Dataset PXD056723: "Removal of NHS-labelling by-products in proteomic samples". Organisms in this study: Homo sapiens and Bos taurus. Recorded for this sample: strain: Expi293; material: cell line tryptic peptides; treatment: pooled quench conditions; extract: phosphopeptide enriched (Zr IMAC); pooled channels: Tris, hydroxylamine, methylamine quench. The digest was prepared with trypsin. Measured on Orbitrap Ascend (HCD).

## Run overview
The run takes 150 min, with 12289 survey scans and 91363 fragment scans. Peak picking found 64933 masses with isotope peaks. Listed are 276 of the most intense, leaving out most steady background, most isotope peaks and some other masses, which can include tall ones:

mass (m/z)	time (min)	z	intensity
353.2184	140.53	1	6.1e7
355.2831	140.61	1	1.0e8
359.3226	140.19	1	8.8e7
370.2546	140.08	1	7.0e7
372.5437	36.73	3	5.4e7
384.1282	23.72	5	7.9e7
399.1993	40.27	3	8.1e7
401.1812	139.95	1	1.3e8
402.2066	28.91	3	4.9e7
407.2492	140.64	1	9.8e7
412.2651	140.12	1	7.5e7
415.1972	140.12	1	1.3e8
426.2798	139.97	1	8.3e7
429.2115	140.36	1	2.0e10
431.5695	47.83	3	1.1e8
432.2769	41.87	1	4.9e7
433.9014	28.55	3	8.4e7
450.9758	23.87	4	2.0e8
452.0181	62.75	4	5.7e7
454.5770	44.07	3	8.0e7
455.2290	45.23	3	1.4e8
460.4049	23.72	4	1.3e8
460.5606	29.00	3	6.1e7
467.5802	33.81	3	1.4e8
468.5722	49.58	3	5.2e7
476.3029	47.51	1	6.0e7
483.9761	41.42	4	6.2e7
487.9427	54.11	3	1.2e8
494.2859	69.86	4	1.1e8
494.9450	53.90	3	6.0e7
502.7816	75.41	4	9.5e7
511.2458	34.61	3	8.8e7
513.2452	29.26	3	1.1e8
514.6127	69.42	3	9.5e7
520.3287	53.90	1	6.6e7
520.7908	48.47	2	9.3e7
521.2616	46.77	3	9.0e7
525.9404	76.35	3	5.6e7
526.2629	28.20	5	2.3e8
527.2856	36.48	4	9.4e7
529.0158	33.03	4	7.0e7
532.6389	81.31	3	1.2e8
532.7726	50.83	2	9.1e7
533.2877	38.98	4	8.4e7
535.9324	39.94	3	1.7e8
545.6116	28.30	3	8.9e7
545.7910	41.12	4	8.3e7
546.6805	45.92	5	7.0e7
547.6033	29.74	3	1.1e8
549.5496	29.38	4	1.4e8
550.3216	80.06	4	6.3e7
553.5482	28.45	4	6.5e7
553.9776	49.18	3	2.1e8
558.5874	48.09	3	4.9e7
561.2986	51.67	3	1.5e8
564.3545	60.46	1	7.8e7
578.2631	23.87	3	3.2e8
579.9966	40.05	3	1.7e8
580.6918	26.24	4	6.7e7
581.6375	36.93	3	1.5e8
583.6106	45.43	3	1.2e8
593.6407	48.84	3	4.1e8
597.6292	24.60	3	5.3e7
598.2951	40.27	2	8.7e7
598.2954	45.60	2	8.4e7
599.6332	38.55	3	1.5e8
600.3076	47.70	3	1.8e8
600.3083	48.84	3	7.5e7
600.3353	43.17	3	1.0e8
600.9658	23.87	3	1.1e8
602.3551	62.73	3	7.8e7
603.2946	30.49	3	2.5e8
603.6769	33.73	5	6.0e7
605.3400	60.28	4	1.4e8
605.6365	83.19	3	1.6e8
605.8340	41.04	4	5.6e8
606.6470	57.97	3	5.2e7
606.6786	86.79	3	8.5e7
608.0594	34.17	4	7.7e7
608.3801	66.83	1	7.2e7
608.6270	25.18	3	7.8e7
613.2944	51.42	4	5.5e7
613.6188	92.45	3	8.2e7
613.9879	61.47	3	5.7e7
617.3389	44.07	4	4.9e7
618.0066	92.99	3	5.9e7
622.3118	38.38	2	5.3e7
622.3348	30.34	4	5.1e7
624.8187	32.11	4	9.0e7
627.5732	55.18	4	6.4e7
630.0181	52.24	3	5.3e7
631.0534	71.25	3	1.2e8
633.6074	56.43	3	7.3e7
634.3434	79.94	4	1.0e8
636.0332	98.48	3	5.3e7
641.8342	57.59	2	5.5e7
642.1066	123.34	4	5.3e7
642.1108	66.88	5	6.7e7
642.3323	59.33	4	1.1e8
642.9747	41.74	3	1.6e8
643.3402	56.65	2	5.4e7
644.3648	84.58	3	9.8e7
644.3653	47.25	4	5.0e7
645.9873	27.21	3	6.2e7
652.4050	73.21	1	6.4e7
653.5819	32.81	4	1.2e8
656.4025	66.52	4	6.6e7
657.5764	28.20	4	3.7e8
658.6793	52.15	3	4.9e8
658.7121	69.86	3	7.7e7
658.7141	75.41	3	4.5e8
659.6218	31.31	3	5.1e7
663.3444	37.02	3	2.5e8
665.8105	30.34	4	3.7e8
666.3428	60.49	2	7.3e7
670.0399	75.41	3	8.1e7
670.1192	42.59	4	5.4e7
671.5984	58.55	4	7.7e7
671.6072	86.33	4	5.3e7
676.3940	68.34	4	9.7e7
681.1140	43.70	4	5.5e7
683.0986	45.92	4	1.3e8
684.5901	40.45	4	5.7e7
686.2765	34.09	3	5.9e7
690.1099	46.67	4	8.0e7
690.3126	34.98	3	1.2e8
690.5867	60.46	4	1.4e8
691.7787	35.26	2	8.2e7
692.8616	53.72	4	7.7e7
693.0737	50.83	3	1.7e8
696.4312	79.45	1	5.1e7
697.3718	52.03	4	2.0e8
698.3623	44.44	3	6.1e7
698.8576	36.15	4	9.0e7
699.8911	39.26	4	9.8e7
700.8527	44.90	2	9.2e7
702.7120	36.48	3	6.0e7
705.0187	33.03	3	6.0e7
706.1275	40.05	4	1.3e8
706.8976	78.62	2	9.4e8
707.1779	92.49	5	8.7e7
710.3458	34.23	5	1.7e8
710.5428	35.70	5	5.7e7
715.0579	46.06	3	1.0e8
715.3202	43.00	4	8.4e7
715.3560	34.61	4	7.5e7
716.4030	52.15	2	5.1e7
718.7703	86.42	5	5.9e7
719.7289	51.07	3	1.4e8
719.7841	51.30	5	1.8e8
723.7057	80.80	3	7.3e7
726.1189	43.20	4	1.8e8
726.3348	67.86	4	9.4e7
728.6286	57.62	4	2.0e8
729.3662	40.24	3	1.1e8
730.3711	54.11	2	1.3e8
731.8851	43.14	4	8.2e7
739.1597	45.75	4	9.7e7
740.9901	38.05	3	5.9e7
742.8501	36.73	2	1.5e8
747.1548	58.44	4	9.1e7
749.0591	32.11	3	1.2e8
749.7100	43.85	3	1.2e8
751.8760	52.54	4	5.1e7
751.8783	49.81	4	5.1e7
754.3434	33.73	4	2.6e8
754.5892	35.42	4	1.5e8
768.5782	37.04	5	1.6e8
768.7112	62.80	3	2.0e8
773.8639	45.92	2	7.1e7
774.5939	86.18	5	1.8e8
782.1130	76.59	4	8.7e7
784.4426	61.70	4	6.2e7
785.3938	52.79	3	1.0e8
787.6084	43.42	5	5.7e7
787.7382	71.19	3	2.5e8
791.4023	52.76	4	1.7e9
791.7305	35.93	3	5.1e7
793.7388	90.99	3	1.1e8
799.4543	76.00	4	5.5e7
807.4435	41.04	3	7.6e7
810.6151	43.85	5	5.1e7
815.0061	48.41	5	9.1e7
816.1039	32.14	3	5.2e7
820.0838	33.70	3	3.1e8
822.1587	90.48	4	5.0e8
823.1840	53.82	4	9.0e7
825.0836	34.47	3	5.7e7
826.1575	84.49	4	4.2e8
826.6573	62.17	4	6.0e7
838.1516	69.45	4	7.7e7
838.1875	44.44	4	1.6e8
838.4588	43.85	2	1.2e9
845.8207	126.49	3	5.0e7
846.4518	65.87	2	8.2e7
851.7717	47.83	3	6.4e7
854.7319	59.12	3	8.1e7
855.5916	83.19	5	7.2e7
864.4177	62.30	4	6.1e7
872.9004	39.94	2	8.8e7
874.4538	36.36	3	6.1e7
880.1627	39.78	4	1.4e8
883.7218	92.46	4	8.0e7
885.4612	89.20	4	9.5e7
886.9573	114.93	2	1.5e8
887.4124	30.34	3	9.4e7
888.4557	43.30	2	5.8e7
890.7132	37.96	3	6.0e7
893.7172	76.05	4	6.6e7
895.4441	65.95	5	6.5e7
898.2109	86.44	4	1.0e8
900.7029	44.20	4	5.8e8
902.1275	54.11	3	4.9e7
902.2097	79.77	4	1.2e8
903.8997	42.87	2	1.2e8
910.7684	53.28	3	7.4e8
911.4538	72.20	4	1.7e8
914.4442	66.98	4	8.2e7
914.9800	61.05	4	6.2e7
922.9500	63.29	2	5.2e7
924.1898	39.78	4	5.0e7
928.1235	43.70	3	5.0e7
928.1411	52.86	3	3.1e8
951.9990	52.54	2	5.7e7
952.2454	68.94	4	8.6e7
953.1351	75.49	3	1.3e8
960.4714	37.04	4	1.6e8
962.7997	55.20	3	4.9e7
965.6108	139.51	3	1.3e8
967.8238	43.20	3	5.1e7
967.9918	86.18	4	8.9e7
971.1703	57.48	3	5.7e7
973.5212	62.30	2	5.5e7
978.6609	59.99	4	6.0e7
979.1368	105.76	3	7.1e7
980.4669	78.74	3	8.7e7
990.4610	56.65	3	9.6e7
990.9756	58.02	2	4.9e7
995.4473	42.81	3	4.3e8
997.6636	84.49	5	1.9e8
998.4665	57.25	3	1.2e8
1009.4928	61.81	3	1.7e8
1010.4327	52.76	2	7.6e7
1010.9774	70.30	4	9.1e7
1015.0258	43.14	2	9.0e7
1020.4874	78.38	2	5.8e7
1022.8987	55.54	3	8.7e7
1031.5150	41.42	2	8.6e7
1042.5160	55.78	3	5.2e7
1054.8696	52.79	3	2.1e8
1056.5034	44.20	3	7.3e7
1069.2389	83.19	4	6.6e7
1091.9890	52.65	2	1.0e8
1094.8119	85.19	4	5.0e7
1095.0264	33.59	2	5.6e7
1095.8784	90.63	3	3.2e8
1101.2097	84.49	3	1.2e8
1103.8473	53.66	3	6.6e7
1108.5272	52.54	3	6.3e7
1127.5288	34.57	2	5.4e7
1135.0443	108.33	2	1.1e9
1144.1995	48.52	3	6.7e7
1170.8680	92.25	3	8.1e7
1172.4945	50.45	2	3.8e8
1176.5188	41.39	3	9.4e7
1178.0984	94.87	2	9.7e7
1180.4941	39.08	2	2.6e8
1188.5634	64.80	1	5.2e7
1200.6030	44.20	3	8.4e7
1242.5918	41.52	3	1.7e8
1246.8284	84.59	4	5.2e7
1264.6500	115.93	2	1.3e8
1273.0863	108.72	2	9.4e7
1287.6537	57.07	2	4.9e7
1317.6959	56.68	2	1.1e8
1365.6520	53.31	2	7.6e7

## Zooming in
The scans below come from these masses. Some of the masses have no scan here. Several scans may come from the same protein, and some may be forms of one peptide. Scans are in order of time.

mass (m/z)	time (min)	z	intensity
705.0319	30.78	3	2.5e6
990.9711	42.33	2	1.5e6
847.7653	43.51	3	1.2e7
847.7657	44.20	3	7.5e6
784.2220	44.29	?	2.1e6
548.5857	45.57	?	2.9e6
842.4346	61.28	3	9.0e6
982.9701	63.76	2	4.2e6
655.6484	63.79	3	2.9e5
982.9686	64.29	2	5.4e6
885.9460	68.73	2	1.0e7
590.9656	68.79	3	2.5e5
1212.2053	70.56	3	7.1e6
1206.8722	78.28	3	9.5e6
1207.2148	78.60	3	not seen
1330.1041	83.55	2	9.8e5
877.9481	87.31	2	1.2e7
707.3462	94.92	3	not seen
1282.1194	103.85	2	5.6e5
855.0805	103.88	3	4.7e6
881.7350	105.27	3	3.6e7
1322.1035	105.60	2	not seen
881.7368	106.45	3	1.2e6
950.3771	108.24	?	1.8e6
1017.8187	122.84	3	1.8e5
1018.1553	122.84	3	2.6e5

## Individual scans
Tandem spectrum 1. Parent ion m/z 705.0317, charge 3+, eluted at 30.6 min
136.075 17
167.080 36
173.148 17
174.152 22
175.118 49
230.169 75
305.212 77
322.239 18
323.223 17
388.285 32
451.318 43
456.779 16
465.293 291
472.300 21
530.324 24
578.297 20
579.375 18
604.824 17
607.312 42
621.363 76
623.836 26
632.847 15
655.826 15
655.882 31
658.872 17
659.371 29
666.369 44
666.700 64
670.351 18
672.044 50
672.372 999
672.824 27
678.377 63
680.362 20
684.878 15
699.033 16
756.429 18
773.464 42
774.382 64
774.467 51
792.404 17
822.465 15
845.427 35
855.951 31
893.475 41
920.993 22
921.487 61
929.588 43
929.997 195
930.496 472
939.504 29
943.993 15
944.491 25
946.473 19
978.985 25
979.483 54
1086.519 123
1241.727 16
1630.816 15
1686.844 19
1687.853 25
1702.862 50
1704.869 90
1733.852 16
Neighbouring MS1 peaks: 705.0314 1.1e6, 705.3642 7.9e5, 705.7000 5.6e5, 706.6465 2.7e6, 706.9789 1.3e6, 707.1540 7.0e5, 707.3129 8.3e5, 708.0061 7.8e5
Match: [+304.2071]-PQEDATAS[+79.9663]PPRQK[+304.2071], 0.98
Annotation: {"cleaved tag": 305.212, "y1+": 451.318, "y5-NH3++": 456.779, "y5++": 465.293, "b2+": 530.324, "y2+": 579.375, "y9-H3PO4++": 621.363, "b3+": 659.371, "y9++": 670.351, "precursor-H3PO4+++": 672.372, "precursor-H2O+++": 699.033, "b4+": 774.382, "b5+": 845.427, "y5+": 929.588, "b6+": 946.473, "y9-H3PO4+": 1241.727}

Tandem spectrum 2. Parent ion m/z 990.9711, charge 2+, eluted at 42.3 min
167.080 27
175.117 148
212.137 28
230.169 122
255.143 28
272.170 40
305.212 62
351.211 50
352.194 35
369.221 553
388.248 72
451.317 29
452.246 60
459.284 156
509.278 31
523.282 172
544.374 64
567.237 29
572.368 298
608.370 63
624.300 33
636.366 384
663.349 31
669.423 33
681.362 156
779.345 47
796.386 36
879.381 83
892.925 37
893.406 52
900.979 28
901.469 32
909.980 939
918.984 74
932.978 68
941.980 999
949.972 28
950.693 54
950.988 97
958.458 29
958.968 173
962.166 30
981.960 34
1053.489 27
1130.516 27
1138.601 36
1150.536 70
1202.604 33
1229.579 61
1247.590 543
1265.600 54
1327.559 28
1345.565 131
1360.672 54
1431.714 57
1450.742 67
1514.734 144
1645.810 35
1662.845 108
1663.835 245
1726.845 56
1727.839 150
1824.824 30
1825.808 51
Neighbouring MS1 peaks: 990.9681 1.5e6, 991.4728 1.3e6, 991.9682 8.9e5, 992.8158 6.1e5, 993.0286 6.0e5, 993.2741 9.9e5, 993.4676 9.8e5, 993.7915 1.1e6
Match: [+304.2071]-M[+15.9949]ALPPQEDATAS[+79.9663]PPR, 0.90; alternatively [+304.2071]-M[+15.9949]ALPPQEDAT[+79.9663]ASPPR, 0.10
Positional isomers that this scan does not fully resolve.
Annotation, assuming the first: {"y1+": 175.117, "y2-NH3+": 255.143, "y2+": 272.170, "cleaved tag": 305.212, "y3-H2O+": 351.211, "y3-NH3+": 352.194, "y3+": 369.221, "b1+": 452.246, "b2-CH4SO+": 459.284, "y5-H3PO4+": 509.278, "b2+": 523.282, "int(PPQED)": 567.237, "b3-CH4SO+": 572.368, "a3+": 608.370, "y12-H3PO4++": 624.300, "b3+": 636.366, "b4-CH4SO+": 669.423, "y7-H3PO4+": 681.362, "y7+": 779.345, "y8-H3PO4+": 796.386, "precursor-H3PO4++": 941.980, "precursor-CH4SO++": 958.968, "precursor-H2O++": 981.960, "y10-H3PO4+": 1053.489, "b8-CH4SO+": 1138.601, "y11-H3PO4+": 1150.536, "b8+": 1202.604, "y12-H3PO4+": 1247.590, "y12-H2O+": 1327.559, "y12+": 1345.565, "y13-H3PO4+": 1360.672, "y14-H3PO4+": 1431.714, "b12-H3PO4+": 1514.734}

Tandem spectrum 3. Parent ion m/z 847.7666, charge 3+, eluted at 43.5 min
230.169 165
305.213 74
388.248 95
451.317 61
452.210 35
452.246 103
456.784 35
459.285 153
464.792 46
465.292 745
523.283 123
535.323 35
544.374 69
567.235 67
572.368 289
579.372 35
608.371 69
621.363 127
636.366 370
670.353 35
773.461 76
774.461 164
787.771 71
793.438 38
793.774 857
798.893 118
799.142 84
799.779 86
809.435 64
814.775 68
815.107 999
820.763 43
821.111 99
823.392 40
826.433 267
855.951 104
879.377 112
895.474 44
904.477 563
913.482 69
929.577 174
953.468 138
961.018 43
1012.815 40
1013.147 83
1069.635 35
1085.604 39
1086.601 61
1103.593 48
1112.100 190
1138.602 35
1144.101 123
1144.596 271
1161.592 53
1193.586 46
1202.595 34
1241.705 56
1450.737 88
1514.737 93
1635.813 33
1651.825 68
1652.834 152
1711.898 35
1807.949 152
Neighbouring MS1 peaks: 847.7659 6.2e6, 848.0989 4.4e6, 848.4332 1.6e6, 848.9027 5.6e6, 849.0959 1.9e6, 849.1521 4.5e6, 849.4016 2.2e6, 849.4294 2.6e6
Relative to scan 2, this peptide measures about 560.35 Da heavier. Shared peaks include that scan's b1+, b2+, b3+ and b8+. Shifted by that mass: that scan's y3+ to 929.577 (y5+ here).
Match: [+304.2071]-M[+15.9949]ALPPQEDATAS[+79.9663]PPRQK[+304.2071], 0.98
Annotation: {"cleaved tag": 305.213, "y1+": 451.317, "int(PPQE)": 452.210, "b1+": 452.246, "y5-NH3++": 456.784, "b2-CH4SO+": 459.285, "y5++": 465.292, "b2+": 523.283, "y7-H3PO4++": 535.323, "int(PPQED)": 567.235, "b3-CH4SO+": 572.368, "y2+": 579.372, "a3+": 608.371, "y9-H3PO4++": 621.363, "b3+": 636.366, "y9++": 670.353, "precursor-H3PO4+++": 815.107, "precursor-CH4SO+++": 826.433, "y13-H3PO4++": 855.951, "y14-H3PO4++": 904.477, "y5+": 929.577, "y14++": 953.468, "y15-H3PO4++": 961.018, "y7-H3PO4+": 1069.635, "b8-CH4SO+": 1138.602, "b8+": 1202.595, "b12-H3PO4+": 1514.737, "y14-H3PO4+": 1807.949}

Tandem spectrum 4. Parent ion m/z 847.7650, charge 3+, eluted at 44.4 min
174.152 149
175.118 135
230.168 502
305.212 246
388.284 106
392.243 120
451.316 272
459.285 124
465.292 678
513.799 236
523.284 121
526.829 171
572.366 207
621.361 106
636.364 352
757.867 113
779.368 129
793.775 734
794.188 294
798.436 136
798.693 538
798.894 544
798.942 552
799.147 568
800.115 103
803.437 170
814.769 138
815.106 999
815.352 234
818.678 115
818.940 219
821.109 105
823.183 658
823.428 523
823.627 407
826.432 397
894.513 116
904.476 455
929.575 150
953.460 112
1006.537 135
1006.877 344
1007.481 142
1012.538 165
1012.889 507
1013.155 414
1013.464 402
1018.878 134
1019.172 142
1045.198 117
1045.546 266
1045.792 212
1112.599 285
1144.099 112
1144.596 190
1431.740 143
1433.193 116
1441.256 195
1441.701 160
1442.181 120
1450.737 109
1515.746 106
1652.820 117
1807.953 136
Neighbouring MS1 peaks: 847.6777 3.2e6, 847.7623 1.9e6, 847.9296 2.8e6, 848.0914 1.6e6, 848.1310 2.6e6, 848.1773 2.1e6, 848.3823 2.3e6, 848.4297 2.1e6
The same precursor as scan 3. The peaks in common include scan 3's b2+, b3+, y1+, y5+, y5++ and y14++.
Match: [+304.2071]-M[+15.9949]ALPPQEDATAS[+79.9663]PPRQK[+304.2071], 0.85; alternatively [+304.2071]-M[+15.9949]ALPPQEDAT[+79.9663]ASPPRQK[+304.2071], 0.05
Positional isomers that this scan does not fully resolve.
Annotation, assuming the first: {"cleaved tag": 305.212, "y1+": 451.316, "b2-CH4SO+": 459.285, "y5++": 465.292, "b2+": 523.284, "b3-CH4SO+": 572.366, "y9-H3PO4++": 621.361, "b3+": 636.364, "precursor-H3PO4+++": 815.106, "precursor-CH4SO+++": 826.432, "y14-H3PO4++": 904.476, "y5+": 929.575, "y14++": 953.460, "y14-H3PO4+": 1807.953}

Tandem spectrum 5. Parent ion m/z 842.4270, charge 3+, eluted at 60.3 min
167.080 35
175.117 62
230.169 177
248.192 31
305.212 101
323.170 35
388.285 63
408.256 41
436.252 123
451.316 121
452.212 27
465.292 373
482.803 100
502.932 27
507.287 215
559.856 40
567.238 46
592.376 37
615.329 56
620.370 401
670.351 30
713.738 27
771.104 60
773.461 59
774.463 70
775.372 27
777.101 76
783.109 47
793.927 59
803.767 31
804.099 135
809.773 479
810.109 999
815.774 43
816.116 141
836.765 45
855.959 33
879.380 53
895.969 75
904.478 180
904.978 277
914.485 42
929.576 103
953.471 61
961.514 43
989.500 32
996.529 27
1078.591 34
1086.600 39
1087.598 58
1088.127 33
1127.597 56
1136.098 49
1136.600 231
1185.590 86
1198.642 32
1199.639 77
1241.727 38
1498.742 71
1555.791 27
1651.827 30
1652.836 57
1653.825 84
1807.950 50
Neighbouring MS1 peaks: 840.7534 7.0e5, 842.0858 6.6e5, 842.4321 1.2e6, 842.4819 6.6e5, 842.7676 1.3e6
Relative to scan 4, the neutral mass is about 16.01 Da lighter. Recurring here: that scan's y1+, y5+, y5++ and y14++.
Match: [+304.2071]-MALPPQEDATAS[+79.9663]PPRQK[+304.2071], 0.85
Annotation: {"cleaved tag": 305.212, "int(PPQ)": 323.170, "a1+": 408.256, "b1+": 436.252, "y1+": 451.316, "int(PPQE)": 452.212, "y5++": 465.292, "b2+": 507.287, "int(PPQED)": 567.238, "a3+": 592.376, "b3+": 620.370, "y9++": 670.351, "precursor-H3PO4+++": 809.773, "precursor-H3PO4+++ isotope": 810.109, "precursor-NH3+++": 836.765, "y13-H3PO4++": 855.959, "y14-H3PO4++": 904.478, "y14-H3PO4++ isotope": 904.978, "y5+": 929.576, "y14++": 953.471, "y16-H3PO4++": 996.529, "y9-H3PO4+": 1241.727, "b12-H3PO4+": 1498.742, "y14-H3PO4+": 1807.950}

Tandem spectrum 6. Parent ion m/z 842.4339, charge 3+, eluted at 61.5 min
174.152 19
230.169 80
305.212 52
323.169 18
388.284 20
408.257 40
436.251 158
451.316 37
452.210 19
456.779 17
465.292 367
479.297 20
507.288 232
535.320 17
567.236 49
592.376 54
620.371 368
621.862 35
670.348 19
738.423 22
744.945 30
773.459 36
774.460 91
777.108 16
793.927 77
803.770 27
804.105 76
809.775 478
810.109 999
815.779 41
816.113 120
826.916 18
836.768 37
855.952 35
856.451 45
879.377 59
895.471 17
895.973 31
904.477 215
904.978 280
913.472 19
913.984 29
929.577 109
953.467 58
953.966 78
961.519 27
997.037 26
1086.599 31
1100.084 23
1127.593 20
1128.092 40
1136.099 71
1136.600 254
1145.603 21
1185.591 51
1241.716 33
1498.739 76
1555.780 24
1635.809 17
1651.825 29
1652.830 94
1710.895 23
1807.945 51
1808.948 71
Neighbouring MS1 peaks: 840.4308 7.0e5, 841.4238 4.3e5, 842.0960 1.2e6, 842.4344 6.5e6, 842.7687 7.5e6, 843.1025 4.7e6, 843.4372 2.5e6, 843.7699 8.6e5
The same precursor as scan 5. The peaks in common include that scan's b1+, b2+, b3+, y1+, y5+, y5++, y9++ and y14++.
Match: [+304.2071]-MALPPQEDATAS[+79.9663]PPRQK[+304.2071], 0.99
Annotation: {"cleaved tag": 305.212, "int(PPQ)": 323.169, "a1+": 408.257, "b1+": 436.251, "y1+": 451.316, "int(PPQE)": 452.210, "y5-NH3++": 456.779, "y5++": 465.292, "a2+": 479.297, "b2+": 507.288, "y7-H3PO4++": 535.320, "int(PPQED)": 567.236, "a3+": 592.376, "b3+": 620.371, "y9++": 670.348, "precursor-H3PO4+++": 809.775, "precursor-H3PO4+++ isotope": 810.109, "y13-H3PO4++": 855.952, "y13-H3PO4++ isotope": 856.451, "y14-H3PO4++": 904.477, "y14-H3PO4++ isotope": 904.978, "y5+": 929.577, "y14++": 953.467, "y14++ isotope": 953.966, "y9-H3PO4+": 1241.716, "b12-H3PO4+": 1498.739, "y13-H3PO4+": 1710.895, "y14-H3PO4+": 1807.945, "y14-H3PO4+ isotope": 1808.948}

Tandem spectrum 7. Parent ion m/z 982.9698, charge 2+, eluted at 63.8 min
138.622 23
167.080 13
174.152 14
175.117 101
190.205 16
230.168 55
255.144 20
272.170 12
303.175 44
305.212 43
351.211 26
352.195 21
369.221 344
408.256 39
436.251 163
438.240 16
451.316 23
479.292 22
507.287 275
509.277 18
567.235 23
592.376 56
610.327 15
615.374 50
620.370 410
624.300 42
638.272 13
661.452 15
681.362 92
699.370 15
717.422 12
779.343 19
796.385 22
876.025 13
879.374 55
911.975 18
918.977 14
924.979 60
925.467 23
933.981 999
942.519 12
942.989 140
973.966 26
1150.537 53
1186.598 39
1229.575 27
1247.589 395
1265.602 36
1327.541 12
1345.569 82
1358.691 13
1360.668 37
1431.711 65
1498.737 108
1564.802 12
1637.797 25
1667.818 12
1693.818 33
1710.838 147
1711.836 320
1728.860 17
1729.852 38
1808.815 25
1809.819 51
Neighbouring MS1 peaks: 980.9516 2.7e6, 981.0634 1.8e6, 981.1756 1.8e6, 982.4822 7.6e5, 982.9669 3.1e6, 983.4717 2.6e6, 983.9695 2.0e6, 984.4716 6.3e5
Against scan 2, the neutral mass is about 16.00 Da lighter. The peaks in common include that scan's y1+, y2+, y3+, y7+ and y12+. Shifted by that mass: that scan's b1+ to 436.251, b2+ to 507.287, b3+ to 620.370, b8+ to 1186.598.
Match: [+304.2071]-MALPPQEDATAS[+79.9663]PPR, 0.98
Annotation: {"y1+": 175.117, "y2-NH3+": 255.144, "y2+": 272.170, "cleaved tag": 305.212, "y3-H2O+": 351.211, "y3-NH3+": 352.195, "y3+": 369.221, "a1+": 408.256, "b1+": 436.251, "y4-H3PO4+": 438.240, "a2+": 479.292, "b2+": 507.287, "y5-H3PO4+": 509.277, "y10-H2O++": 567.235, "a3+": 592.376, "y6-H3PO4+": 610.327, "b3+": 620.370, "y12-H3PO4++": 624.300, "int(PPQEDA)": 638.272, "y7-H3PO4+": 681.362, "b4+": 717.422, "y7+": 779.343, "y8-H3PO4+": 796.385, "precursor-H3PO4++": 933.981, "precursor-H2O++": 973.966, "y11-H3PO4+": 1150.537, "b8+": 1186.598, "y12-H3PO4+": 1247.589, "y12+": 1345.569, "b10+": 1358.691, "y13-H3PO4+": 1360.668, "y14-H3PO4+": 1431.711, "b12-H3PO4+": 1498.737}

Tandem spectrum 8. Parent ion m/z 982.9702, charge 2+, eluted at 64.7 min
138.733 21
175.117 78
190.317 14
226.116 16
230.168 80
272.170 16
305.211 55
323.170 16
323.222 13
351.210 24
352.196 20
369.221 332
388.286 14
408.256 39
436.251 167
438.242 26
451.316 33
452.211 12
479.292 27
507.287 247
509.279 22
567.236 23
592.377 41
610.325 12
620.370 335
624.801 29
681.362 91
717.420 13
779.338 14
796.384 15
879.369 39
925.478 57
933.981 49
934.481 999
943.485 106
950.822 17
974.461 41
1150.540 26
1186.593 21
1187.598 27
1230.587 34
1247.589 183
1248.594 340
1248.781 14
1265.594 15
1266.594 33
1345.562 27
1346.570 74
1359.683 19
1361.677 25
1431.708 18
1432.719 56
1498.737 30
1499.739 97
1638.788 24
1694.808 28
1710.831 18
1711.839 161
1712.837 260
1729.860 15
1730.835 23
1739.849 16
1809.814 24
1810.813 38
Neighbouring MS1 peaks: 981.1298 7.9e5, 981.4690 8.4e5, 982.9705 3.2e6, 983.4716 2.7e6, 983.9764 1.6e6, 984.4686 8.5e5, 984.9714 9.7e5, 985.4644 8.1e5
The same precursor as scan 7. The peaks in common include scan 7's b3+, b4+, b8+, y1+, y2+, y3+, y7+ and y12+.
Match: [+304.2071]-MALPPQEDATAS[+79.9663]PPR, 0.99
Annotation: {"y1+": 175.117, "y2+": 272.170, "cleaved tag": 305.211, "int(PPQ)": 323.170, "y3-H2O+": 351.210, "y3-NH3+": 352.196, "y3+": 369.221, "a1+": 408.256, "b1+": 436.251, "y4-H3PO4+": 438.242, "int(PPQE)": 452.211, "a2+": 479.292, "b2+": 507.287, "y5-H3PO4+": 509.279, "y10-H2O++": 567.236, "a3+": 592.377, "y6-H3PO4+": 610.325, "b3+": 620.370, "y7-H3PO4+": 681.362, "b4+": 717.420, "y7+": 779.338, "y8-H3PO4+": 796.384, "precursor-H3PO4++": 933.981, "precursor-NH3++": 974.461, "y11-H3PO4+": 1150.540, "b8+": 1186.593, "b8+ isotope": 1187.598, "y12-H3PO4+": 1247.589, "y12+": 1345.562, "y14-H3PO4+": 1431.708, "b12-H3PO4+": 1498.737}

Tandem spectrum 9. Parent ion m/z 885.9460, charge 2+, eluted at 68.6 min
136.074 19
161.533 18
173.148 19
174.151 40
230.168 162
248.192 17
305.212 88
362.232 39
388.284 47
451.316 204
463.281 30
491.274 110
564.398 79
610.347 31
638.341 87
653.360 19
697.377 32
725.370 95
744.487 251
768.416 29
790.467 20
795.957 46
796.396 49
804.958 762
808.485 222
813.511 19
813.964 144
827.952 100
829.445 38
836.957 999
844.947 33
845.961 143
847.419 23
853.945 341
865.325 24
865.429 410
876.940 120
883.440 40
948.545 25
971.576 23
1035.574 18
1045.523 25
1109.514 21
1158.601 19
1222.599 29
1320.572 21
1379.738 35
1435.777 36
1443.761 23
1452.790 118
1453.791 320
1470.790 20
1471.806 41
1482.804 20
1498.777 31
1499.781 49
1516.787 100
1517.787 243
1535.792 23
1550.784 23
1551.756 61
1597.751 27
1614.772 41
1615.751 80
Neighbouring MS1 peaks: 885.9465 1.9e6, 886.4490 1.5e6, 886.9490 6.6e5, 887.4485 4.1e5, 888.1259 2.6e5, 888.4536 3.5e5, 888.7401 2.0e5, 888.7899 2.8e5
Match: [+304.2071]-GEFSAS[+79.9663]PM[+15.9949]LK[+304.2071], 0.99
Annotation: {"cleaved tag": 305.212, "b1+": 362.232, "y1+": 451.316, "a2+": 463.281, "b2+": 491.274, "y2+": 564.398, "a3+": 610.347, "b3+": 638.341, "a4+": 697.377, "b4+": 725.370, "y4-CH4SO+": 744.487, "y4+": 808.485, "precursor-H3PO4++": 836.957, "precursor-CH4SO++": 853.945, "b6-H3PO4+": 865.429, "precursor-H2O++": 876.940, "y6-H3PO4+": 948.545, "y7-H3PO4+": 1035.574, "b8-H3PO4+": 1109.514, "b9-H3PO4+": 1222.599, "b9+": 1320.572}

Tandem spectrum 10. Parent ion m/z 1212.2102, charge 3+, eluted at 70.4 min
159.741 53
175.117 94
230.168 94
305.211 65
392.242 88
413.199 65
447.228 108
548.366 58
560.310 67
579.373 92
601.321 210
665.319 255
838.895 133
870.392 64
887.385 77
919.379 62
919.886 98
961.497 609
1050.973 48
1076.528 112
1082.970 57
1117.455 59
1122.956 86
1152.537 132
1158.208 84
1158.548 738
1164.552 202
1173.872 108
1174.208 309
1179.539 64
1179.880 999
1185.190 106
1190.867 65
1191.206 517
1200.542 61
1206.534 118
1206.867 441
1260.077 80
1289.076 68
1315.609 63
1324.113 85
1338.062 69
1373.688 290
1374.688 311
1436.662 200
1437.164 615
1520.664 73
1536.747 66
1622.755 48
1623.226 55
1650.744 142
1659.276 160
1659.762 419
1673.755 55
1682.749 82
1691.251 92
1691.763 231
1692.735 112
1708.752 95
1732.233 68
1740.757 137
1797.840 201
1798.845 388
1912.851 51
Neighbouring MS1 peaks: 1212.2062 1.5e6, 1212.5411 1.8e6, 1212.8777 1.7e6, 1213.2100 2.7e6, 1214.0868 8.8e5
Match: [+304.2071]-SGM[+15.9949]S[+79.9663]PEQSRFQSDSSSYPTVDSNSLLGQSR, 0.85
Annotation: {"y1+": 175.117, "cleaved tag": 305.211, "b1+": 392.242, "int(PTVD)": 413.199, "y4+": 447.228, "y5+": 560.310, "b4-H3PO4+": 665.319, "b13-H3PO4++": 870.392, "b13++": 919.379, "b13++ isotope": 919.886, "y9+": 961.497, "y10+": 1076.528, "b7+": 1117.455, "b17-NH3++": 1122.956, "y11-NH3+": 1158.548, "precursor-H3PO4+++": 1179.539, "precursor-CH4SO+++": 1190.867, "precursor-NH3+++": 1206.534, "precursor-NH3+++ isotope": 1206.867, "y13+": 1373.688, "y13+ isotope": 1374.688, "y26++": 1436.662, "y26++ isotope": 1437.164, "y14+": 1536.747, "y17+": 1797.840, "y17+ isotope": 1798.845, "y18+": 1912.851}

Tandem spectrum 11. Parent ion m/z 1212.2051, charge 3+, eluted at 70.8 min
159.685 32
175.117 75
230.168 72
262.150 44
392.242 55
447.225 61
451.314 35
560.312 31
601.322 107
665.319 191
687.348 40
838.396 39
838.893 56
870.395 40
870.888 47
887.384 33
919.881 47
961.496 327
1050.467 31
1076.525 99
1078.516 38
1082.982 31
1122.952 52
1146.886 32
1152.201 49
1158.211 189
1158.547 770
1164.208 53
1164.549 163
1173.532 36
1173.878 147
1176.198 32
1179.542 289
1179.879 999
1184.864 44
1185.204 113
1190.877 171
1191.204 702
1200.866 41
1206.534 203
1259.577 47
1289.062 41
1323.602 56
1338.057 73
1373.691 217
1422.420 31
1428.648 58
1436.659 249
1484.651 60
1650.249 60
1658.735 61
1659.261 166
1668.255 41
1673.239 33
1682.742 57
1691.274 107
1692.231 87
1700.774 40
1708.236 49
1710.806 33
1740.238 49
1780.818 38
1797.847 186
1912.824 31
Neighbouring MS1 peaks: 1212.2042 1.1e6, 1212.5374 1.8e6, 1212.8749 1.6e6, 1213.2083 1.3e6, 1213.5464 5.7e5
Same precursor as scan 10 and at about the same time. Shared peaks include scan 10's y1+, y4+, y5+, y9+, y10+, y13+, y17+ and y26++.
Match: [+304.2071]-SGM[+15.9949]S[+79.9663]PEQSRFQSDSSSYPTVDSNSLLGQSR, 0.90
Annotation: {"y1+": 175.117, "y2+": 262.150, "b1+": 392.242, "y4+": 447.225, "y5+": 560.312, "b4-H3PO4+": 665.319, "y13++": 687.348, "b13-H3PO4++": 870.395, "y9+": 961.496, "y10+": 1076.525, "b17-NH3++": 1122.952, "y11-NH3+": 1158.547, "precursor-H3PO4+++": 1179.542, "precursor-H3PO4+++ isotope": 1179.879, "precursor-CH4SO+++": 1190.877, "precursor-CH4SO+++ isotope": 1191.204, "precursor-NH3+++": 1206.534, "y23++": 1259.577, "y24++": 1323.602, "y13+": 1373.691, "y26++": 1436.659, "b12-CH4SO+": 1658.735, "y16+": 1710.806, "y17-NH3+": 1780.818, "y17+": 1797.847}

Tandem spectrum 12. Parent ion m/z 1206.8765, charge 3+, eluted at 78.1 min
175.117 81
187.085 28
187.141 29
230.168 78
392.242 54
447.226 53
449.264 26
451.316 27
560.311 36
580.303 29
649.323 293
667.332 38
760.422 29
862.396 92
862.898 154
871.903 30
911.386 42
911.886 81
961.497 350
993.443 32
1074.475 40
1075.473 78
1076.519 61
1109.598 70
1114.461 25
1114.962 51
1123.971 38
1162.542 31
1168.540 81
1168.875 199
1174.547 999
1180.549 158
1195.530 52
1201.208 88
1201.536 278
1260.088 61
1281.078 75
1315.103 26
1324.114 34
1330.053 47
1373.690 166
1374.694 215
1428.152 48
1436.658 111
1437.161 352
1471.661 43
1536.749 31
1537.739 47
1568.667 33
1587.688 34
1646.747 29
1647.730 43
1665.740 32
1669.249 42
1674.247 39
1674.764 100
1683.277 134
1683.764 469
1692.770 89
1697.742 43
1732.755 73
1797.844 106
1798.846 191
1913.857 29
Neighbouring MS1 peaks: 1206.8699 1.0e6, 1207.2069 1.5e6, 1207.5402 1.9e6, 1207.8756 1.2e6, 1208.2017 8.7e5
Compared with scan 11, the neutral mass is about 15.99 Da lighter. Recurring here: scan 11's y1+, y4+, y5+, y9+, y10+, y13+, y17+ and y26++.
Match: [+304.2071]-SGMS[+79.9663]PEQSRFQSDSSSYPTVDSNSLLGQSR, 0.60; alternatively [+304.2071]-SGMSPEQS[+79.9663]RFQSDSSSYPTVDSNSLLGQSR, 0.15; alternatively [+304.2071]-SGMSPEQSRFQS[+79.9663]DSSSYPTVDSNSLLGQSR, 0.10
Positional isomers that this scan does not fully resolve.
Annotation, assuming the first: {"y1+": 175.117, "b1+": 392.242, "y4+": 447.226, "b2+": 449.264, "y5+": 560.311, "b3+": 580.303, "b4-H3PO4+": 649.323, "y7+": 760.422, "b13-H3PO4++": 862.396, "b13-H3PO4++ isotope": 862.898, "b13++": 911.386, "b13++ isotope": 911.886, "y9+": 961.497, "b17-H3PO4++": 1074.475, "y10+": 1076.519, "b17-H2O++": 1114.461, "b17-H2O++ isotope": 1114.962, "y24-NH3++": 1315.103, "y13+": 1373.690, "y13+ isotope": 1374.694, "y26-NH3++": 1428.152, "y26++": 1436.658, "y26++ isotope": 1437.161, "y14+": 1536.749, "y14+ isotope": 1537.739, "y17+": 1797.844, "y17+ isotope": 1798.846}

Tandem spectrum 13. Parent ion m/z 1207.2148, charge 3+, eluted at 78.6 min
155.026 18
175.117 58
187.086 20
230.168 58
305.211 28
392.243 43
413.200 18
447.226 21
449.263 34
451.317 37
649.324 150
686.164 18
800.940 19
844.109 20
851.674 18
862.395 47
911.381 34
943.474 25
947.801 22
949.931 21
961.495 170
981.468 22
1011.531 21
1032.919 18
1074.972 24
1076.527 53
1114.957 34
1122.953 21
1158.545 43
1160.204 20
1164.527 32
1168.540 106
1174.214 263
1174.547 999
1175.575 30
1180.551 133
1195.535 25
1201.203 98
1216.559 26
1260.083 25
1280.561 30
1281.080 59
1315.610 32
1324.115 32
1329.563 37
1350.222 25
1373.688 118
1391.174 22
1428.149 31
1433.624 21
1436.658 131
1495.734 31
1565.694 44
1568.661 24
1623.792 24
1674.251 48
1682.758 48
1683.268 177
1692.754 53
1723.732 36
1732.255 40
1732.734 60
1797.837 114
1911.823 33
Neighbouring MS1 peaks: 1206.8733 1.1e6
Match: [+304.2071]-SGMS[+79.9663]PEQSRFQSDSSSYPTVDSNSLLGQSR via the M+1 peak, 0.90
Annotation: {"y1+": 175.117, "cleaved tag": 305.211, "b1+": 392.243, "int(PTVD)": 413.200, "y4+": 447.226, "b2+": 449.263, "b4-H3PO4+": 649.324, "b13-H3PO4++": 862.395, "b13++": 911.381, "y9+": 961.495, "b16-H2O++": 1032.919, "y10+": 1076.527, "b17-NH3++": 1114.957, "precursor-H3PO4+++": 1174.214, "precursor-H3PO4+++ isotope": 1174.547, "precursor-NH3+++": 1201.203, "b21-H3PO4++": 1280.561, "b21++": 1329.563, "y13+": 1373.688, "y26-NH3++": 1428.149, "y26++": 1436.658, "y15+": 1623.792, "y17+": 1797.837}

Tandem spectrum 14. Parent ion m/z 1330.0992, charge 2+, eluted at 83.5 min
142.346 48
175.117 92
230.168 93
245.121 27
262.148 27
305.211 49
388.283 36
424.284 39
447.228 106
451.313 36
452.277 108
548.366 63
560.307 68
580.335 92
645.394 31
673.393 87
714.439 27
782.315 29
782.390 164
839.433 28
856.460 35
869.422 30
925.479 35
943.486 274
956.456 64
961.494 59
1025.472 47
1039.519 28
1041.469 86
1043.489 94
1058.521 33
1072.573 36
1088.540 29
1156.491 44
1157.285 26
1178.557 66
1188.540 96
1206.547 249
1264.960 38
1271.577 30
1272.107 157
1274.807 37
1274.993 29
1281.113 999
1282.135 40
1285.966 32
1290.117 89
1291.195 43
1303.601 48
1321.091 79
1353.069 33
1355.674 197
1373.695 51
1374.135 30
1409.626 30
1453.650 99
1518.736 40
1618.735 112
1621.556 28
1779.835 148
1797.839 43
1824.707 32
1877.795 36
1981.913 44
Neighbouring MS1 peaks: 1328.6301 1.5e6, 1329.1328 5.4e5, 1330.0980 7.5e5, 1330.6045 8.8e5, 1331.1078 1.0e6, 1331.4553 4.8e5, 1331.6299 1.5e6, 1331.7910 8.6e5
Compared with scan 11, this peptide measures about 975.41 Da lighter. Shared peaks include that scan's y1+, y2+, y4+ and y5+.
Match: [+304.2071]-FQSDSSSYPTVDSNS[+79.9663]LLGQSR, 0.90; alternatively [+304.2071]-FQSDSSSYPTVDS[+79.9663]NSLLGQSR, 0.05
Positional isomers that this scan does not fully resolve.
Annotation, assuming the first: {"y1+": 175.117, "y2-NH3+": 245.121, "y2+": 262.148, "cleaved tag": 305.211, "a1+": 424.284, "y4+": 447.228, "b1+": 452.277, "y5+": 560.307, "b2+": 580.335, "y6+": 673.393, "b4+": 782.390, "y8-H3PO4+": 856.460, "b5+": 869.422, "y9-H3PO4+": 943.486, "b6+": 956.456, "b7-H2O+": 1025.472, "y9+": 1041.469, "b7+": 1043.489, "y10-H3PO4+": 1058.521, "y10+": 1156.491, "a8+": 1178.557, "b8-H2O+": 1188.540, "b8+": 1206.547, "precursor-H3PO4++": 1281.113, "b9+": 1303.601, "precursor-H2O++": 1321.091, "y13-H3PO4+": 1355.674, "y13+": 1453.650, "y14-H3PO4+": 1518.736, "b12+": 1618.735, "y17-H3PO4+": 1779.835, "y17+": 1877.795, "y19-H3PO4+": 1981.913}

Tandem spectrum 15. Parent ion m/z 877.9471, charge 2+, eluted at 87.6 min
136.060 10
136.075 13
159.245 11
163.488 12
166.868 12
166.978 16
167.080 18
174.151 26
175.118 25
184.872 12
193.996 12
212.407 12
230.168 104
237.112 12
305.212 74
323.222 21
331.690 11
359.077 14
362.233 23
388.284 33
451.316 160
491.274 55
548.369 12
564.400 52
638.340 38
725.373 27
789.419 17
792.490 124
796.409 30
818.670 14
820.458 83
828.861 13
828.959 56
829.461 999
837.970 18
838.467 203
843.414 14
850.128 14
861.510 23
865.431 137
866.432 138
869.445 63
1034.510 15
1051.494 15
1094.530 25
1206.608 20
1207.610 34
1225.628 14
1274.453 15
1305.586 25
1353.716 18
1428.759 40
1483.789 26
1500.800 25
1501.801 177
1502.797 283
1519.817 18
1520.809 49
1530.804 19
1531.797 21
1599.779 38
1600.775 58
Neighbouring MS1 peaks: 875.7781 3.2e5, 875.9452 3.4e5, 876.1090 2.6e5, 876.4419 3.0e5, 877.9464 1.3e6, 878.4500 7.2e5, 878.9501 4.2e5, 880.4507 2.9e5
Relative to scan 9, this peptide measures about 16.00 Da lighter. The peaks in common include scan 9's b1+, b2+, b3+, b4+, y1+ and y2+. Moved by the same mass: that scan's y4+ to 792.490.
Match: [+304.2071]-GEFSAS[+79.9663]PMLK[+304.2071], 0.99
Annotation: {"cleaved tag": 305.212, "b1+": 362.233, "y1+": 451.316, "b2+": 491.274, "y2+": 564.400, "b3+": 638.340, "b4+": 725.373, "y4+": 792.490, "b5+": 796.409, "precursor-H3PO4++": 828.959, "y5-H3PO4+": 861.510, "b6-H3PO4+": 865.431, "b6-H3PO4+ isotope": 866.432, "b9-H3PO4+": 1206.608}

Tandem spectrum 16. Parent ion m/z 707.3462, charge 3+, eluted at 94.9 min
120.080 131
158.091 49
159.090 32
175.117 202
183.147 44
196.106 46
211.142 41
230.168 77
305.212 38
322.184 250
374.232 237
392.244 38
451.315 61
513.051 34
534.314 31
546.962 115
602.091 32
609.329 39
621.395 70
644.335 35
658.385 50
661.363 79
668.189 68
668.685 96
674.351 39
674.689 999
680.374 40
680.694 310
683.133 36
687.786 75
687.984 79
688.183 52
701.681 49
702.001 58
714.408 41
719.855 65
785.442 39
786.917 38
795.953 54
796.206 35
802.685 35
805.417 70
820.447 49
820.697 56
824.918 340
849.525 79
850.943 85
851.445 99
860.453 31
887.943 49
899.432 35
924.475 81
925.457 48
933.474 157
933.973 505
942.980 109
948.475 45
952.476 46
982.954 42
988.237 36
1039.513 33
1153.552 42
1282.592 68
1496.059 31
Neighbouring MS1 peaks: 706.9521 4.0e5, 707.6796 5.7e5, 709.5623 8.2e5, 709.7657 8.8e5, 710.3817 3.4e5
Match: [+304.2071]-S[+79.9663]PLRENSFGSPLEFR, 0.99
Annotation: {"immonium F": 120.080, "y1-NH3+": 158.091, "y1+": 175.117, "int(PL-CO)": 183.147, "int(PL)": 211.142, "cleaved tag": 305.212, "y2+": 322.184, "b8-H3PO4++": 609.329, "y5-NH3+": 644.335, "y5+": 661.363, "precursor-H3PO4+++": 674.689, "precursor-NH3+++": 701.681, "y12++": 719.855, "y7+": 805.417, "y14++": 824.918, "b13-H3PO4++": 850.943, "b13-H3PO4++ isotope": 851.445, "b14-H3PO4++": 924.475, "y8+": 952.476, "y9+": 1039.513, "y10+": 1153.552, "y11+": 1282.592}

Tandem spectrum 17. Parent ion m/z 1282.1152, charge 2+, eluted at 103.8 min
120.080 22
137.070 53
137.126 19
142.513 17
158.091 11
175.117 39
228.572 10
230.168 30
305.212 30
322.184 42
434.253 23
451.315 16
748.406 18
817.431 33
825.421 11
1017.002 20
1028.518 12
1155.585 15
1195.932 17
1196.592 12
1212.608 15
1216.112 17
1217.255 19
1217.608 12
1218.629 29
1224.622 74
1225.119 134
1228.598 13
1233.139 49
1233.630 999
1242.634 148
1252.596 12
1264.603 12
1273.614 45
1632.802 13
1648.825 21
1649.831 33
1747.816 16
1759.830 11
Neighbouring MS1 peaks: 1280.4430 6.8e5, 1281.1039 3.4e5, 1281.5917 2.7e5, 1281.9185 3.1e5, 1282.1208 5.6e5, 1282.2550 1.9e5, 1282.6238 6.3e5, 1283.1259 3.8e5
Match: [+304.2071]-ELSNS[+79.9663]PLRENSFGSPLEFR, 0.75; alternatively [+304.2071]-ELSNSPLRENSFGS[+79.9663]PLEFR, 0.10
Positional isomers that this scan does not fully resolve.
Annotation, assuming the first: {"immonium F": 120.080, "y1-NH3+": 158.091, "y1+": 175.117, "cleaved tag": 305.212, "y2+": 322.184, "b1+": 434.253, "b4+": 748.406, "b5-H3PO4+": 817.431, "precursor-H3PO4++": 1233.139, "b8-NH3+": 1264.603, "precursor-NH3++": 1273.614, "y14+": 1648.825, "y14+ isotope": 1649.831}

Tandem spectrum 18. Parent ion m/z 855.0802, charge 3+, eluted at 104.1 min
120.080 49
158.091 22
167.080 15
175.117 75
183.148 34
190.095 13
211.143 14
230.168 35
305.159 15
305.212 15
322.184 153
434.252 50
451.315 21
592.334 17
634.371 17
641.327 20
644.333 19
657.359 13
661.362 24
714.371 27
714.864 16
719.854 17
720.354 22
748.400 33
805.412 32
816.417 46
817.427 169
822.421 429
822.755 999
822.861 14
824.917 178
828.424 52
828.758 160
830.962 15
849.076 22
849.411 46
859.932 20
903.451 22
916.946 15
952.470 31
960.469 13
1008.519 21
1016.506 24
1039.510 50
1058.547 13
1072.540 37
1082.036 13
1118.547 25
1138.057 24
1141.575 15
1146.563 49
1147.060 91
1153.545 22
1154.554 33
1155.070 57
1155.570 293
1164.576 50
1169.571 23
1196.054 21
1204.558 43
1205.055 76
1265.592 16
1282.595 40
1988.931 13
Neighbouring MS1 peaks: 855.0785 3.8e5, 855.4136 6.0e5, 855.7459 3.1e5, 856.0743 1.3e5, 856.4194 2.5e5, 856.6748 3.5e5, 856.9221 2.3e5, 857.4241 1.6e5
Compared with scan 16, the neutral mass is about 443.20 Da heavier. The peaks in common include scan 16's y5+, y7+, y8+, y9+, y10+, y11+, y12++ and y14++.
Match: [+304.2071]-ELSNS[+79.9663]PLRENSFGSPLEFR, 0.98
Annotation: {"immonium F": 120.080, "y1-NH3+": 158.091, "y1+": 175.117, "int(PL-CO)": 183.148, "int(PL)": 211.143, "y2-NH3+": 305.159, "cleaved tag": 305.212, "y2+": 322.184, "b1+": 434.252, "b8-H3PO4++": 592.334, "b3+": 634.371, "b8++": 641.327, "y5-NH3+": 644.333, "y5+": 661.362, "y12++": 719.854, "y12++ isotope": 720.354, "y6+": 748.400, "y7+": 805.412, "y14-NH3++": 816.417, "b5-H3PO4+": 817.427, "precursor-H3PO4+++": 822.421, "precursor-H3PO4+++ isotope": 822.755, "y14++": 824.917, "precursor-H2O+++": 849.076, "precursor-NH3+++": 849.411, "y8+": 952.470, "y18-H3PO4++": 1016.506, "y9+": 1039.510, "b17-H3PO4++": 1072.540, "y10+": 1153.545, "y11+": 1282.595}

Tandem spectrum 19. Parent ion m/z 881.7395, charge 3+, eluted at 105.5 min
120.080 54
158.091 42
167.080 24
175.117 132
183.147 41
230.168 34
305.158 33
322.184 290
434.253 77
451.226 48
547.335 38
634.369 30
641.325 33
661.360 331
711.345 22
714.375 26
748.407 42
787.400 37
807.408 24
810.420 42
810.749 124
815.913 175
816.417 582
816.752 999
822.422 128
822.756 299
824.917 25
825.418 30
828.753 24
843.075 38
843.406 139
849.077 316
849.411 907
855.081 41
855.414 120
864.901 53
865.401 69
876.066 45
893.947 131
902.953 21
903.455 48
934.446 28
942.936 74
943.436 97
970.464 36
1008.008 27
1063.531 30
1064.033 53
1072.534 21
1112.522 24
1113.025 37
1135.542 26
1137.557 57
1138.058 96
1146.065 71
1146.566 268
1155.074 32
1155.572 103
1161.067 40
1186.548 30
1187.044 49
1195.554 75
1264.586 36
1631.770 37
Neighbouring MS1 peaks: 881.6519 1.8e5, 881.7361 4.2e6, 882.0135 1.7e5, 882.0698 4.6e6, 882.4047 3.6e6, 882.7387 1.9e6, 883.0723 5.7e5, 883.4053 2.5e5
Compared with scan 18, the neutral mass is about 79.98 Da heavier. Recurring here: that scan's b1+, b3+, b8++, y1+, y2+ and y5+. Shifted by that mass, divided by the ion's charge: scan 18's y14++ to 864.901.
Match: [+304.2071]-ELSNS[+79.9663]PLRENSFGS[+79.9663]PLEFR, 0.90; alternatively [+304.2071]-ELSNS[+79.9663]PLRENS[+79.9663]FGSPLEFR, 0.05
Positional isomers that this scan does not fully resolve.
Annotation, assuming the first: {"immonium F": 120.080, "y1-NH3+": 158.091, "y1+": 175.117, "y2-NH3+": 305.158, "y2+": 322.184, "b1+": 434.253, "y3+": 451.226, "b2+": 547.335, "b3+": 634.369, "b8++": 641.325, "y5+": 661.360, "b4+": 748.407, "y7-H3PO4+": 787.400, "y14-H3PO4++": 815.913, "precursor-H3PO4+++": 849.077, "precursor-H3PO4+++ isotope": 849.411, "y14++": 864.901, "y14++ isotope": 865.401, "precursor-NH3+++": 876.066, "b14-H3PO4++": 942.936, "b14-H3PO4++ isotope": 943.436, "b17-H3PO4++": 1112.522, "b17-H3PO4++ isotope": 1113.025, "y10-H3PO4+": 1135.542, "y11-H3PO4+": 1264.586}

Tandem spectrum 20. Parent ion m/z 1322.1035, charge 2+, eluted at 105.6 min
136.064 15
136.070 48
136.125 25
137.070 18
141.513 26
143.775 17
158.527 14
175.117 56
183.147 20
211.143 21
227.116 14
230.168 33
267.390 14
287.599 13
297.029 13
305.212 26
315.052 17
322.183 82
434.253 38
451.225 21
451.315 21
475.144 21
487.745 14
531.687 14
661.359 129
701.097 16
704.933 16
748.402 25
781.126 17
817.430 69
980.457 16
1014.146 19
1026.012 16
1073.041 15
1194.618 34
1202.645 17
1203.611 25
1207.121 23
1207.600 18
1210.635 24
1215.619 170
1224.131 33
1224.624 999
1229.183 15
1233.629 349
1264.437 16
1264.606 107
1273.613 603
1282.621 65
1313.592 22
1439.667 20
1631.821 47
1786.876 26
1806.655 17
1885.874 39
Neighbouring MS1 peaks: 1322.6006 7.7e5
The same neutral mass as scan 19, at another charge and at about the same time. The peaks in common include that scan's b1+, b4+, y1+, y2+, y3+ and y5+.
Match: [+304.2071]-ELSNS[+79.9663]PLRENSFGS[+79.9663]PLEFR, 0.75
Annotation: {"y1+": 175.117, "cleaved tag": 305.212, "y2+": 322.183, "b1+": 434.253, "y3+": 451.225, "y5+": 661.359, "b4+": 748.402, "b5-H3PO4+": 817.430, "b8-NH3+": 1264.606, "precursor-NH3++": 1313.592}

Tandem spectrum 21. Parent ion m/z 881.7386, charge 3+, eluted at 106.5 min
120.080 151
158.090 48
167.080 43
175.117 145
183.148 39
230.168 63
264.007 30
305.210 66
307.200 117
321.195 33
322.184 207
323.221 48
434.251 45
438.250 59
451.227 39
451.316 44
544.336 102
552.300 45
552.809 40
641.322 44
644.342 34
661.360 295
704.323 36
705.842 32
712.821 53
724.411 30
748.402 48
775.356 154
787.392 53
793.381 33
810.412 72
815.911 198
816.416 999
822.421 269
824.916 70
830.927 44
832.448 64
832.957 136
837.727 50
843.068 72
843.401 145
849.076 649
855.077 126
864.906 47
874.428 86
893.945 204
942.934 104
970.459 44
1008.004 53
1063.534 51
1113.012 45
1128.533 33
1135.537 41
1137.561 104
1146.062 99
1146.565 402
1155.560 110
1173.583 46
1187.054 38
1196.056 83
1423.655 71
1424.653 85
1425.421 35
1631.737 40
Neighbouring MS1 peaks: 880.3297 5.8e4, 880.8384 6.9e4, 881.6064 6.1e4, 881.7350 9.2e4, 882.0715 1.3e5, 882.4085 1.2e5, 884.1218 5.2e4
The same precursor as scan 19. Shared peaks include scan 19's b1+, b4+, b8++, y1+, y2+, y3+, y5+ and y14++.
Match: [+304.2071]-ELSNS[+79.9663]PLRENSFGS[+79.9663]PLEFR, 0.95
Annotation: {"immonium F": 120.080, "y1-NH3+": 158.090, "y1+": 175.117, "cleaved tag": 305.210, "y2+": 322.184, "b1+": 434.251, "y3+": 451.227, "b8++": 641.322, "y5+": 661.360, "b9++": 705.842, "b4+": 748.402, "y7-H3PO4+": 787.392, "y14-H3PO4++": 815.911, "b12-H3PO4++": 830.927, "precursor-H3PO4+++": 849.076, "y14++": 864.906, "b14-H3PO4++": 942.934, "y10-H3PO4+": 1135.537, "y13+": 1631.737}

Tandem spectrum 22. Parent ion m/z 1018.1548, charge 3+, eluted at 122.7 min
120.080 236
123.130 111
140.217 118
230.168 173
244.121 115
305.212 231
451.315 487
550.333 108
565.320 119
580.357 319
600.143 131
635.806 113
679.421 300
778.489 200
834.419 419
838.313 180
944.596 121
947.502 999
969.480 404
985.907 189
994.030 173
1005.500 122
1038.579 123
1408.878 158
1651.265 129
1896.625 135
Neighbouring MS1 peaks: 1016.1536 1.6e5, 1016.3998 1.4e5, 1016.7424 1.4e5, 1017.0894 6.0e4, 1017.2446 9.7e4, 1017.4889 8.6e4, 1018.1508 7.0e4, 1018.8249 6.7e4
Match: [+304.2071]-EQNSALPTS[+79.9663]SQDEELMEVVEK[+304.2071] via the M+1 peak, 0.40; alternatively [+304.2071]-EQNSALPTSS[+79.9663]QDEELMEVVEK[+304.2071] via the M+1 peak, 0.35; alternatively [+304.2071]-EQNSALPT[+79.9663]SSQDEELMEVVEK[+304.2071] via the M+1 peak, 0.15
Positional isomers that this scan does not fully resolve.
Annotation, assuming the first: {"cleaved tag": 305.212, "y1+": 451.315, "y2+": 580.357, "y3+": 679.421, "y4+": 778.489, "b5+": 834.419, "b6+": 947.502, "y6+": 1038.579}

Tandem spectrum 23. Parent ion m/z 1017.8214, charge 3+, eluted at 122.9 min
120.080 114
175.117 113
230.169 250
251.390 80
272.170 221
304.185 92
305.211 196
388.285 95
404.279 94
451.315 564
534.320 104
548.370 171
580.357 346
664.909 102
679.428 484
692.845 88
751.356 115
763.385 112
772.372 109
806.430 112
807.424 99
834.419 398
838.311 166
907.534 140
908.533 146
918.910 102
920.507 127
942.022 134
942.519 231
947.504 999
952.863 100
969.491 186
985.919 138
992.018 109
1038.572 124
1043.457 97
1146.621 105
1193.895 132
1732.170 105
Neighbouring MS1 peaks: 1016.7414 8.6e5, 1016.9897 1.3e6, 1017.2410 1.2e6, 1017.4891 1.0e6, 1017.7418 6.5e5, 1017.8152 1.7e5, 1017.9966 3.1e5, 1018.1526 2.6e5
Match: [+304.2071]-EQNSALPTS[+79.9663]SQDEELMEVVEK[+304.2071], 0.40; alternatively [+304.2071]-EQNSALPTSS[+79.9663]QDEELMEVVEK[+304.2071], 0.35; alternatively [+304.2071]-EQNSALPT[+79.9663]SSQDEELMEVVEK[+304.2071], 0.15
Positional isomers that this scan does not fully resolve.
Annotation, assuming the first: {"cleaved tag": 305.211, "y1+": 451.315, "a2+": 534.320, "y2+": 580.357, "y3+": 679.428, "b4+": 763.385, "a5+": 806.430, "b5+": 834.419, "y5+": 907.534, "y5+ isotope": 908.533, "b6+": 947.504, "y6+": 1038.572}

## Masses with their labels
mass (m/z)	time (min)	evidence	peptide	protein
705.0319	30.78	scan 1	[+304.2071]-PQEDATAS[+79.9663]PPRQK[+304.2071]	SRRM2
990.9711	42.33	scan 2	[+304.2071]-M[+15.9949]ALPPQEDATAS[+79.9663]PPR (site uncertain)	SRRM2
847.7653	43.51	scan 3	[+304.2071]-M[+15.9949]ALPPQEDATAS[+79.9663]PPRQK[+304.2071]	SRRM2
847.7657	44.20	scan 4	[+304.2071]-M[+15.9949]ALPPQEDATAS[+79.9663]PPRQK[+304.2071] (site uncertain)	SRRM2
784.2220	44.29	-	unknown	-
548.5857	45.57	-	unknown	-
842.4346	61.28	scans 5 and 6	[+304.2071]-MALPPQEDATAS[+79.9663]PPRQK[+304.2071]	SRRM2
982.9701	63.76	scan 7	[+304.2071]-MALPPQEDATAS[+79.9663]PPR	SRRM2
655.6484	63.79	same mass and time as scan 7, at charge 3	[+304.2071]-MALPPQEDATAS[+79.9663]PPR	SRRM2
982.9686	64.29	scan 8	[+304.2071]-MALPPQEDATAS[+79.9663]PPR	SRRM2
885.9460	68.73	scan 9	[+304.2071]-GEFSAS[+79.9663]PM[+15.9949]LK[+304.2071]	SRRM2
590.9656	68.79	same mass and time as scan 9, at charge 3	[+304.2071]-GEFSAS[+79.9663]PM[+15.9949]LK[+304.2071]	SRRM2
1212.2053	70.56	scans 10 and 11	[+304.2071]-SGM[+15.9949]S[+79.9663]PEQSRFQSDSSSYPTVDSNSLLGQSR	SRRM2
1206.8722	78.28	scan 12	[+304.2071]-SGMS[+79.9663]PEQSRFQSDSSSYPTVDSNSLLGQSR (site uncertain)	SRRM2
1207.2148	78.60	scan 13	[+304.2071]-SGMS[+79.9663]PEQSRFQSDSSSYPTVDSNSLLGQSR via the M+1 peak	SRRM2
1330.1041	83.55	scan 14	[+304.2071]-FQSDSSSYPTVDSNS[+79.9663]LLGQSR (site uncertain)	SRRM2
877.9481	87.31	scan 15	[+304.2071]-GEFSAS[+79.9663]PMLK[+304.2071]	SRRM2
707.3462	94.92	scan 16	[+304.2071]-S[+79.9663]PLRENSFGSPLEFR	SRRM2
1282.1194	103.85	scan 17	[+304.2071]-ELSNS[+79.9663]PLRENSFGSPLEFR (site uncertain)	SRRM2
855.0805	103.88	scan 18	[+304.2071]-ELSNS[+79.9663]PLRENSFGSPLEFR	SRRM2
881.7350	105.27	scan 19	[+304.2071]-ELSNS[+79.9663]PLRENSFGS[+79.9663]PLEFR (site uncertain)	SRRM2
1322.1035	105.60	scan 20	[+304.2071]-ELSNS[+79.9663]PLRENSFGS[+79.9663]PLEFR (uncertain)	SRRM2, if the peptide is right
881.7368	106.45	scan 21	[+304.2071]-ELSNS[+79.9663]PLRENSFGS[+79.9663]PLEFR	SRRM2
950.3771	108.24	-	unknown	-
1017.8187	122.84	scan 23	[+304.2071]-EQNSALPTS[+79.9663]SQDEELMEVVEK[+304.2071] (site uncertain)	SRRM2
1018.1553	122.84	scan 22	[+304.2071]-EQNSALPTS[+79.9663]SQDEELMEVVEK[+304.2071] via the M+1 peak (site uncertain)	SRRM2

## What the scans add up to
- Scans 1, 2, 3, 4, 5, 6, 7, 8, 9, 10, 11, 12, 13, 14, 15, 16, 17, 18, 19, 21, 22 and 23: 9 peptides of Serine/arginine repetitive matrix protein 2 (SRRM2, Q9UQ35). These scans cover residues 1119-1158, 1168-1184, 1224-1244 and 1316-1334 of its 2752 residues. Scan 20 may belong here too.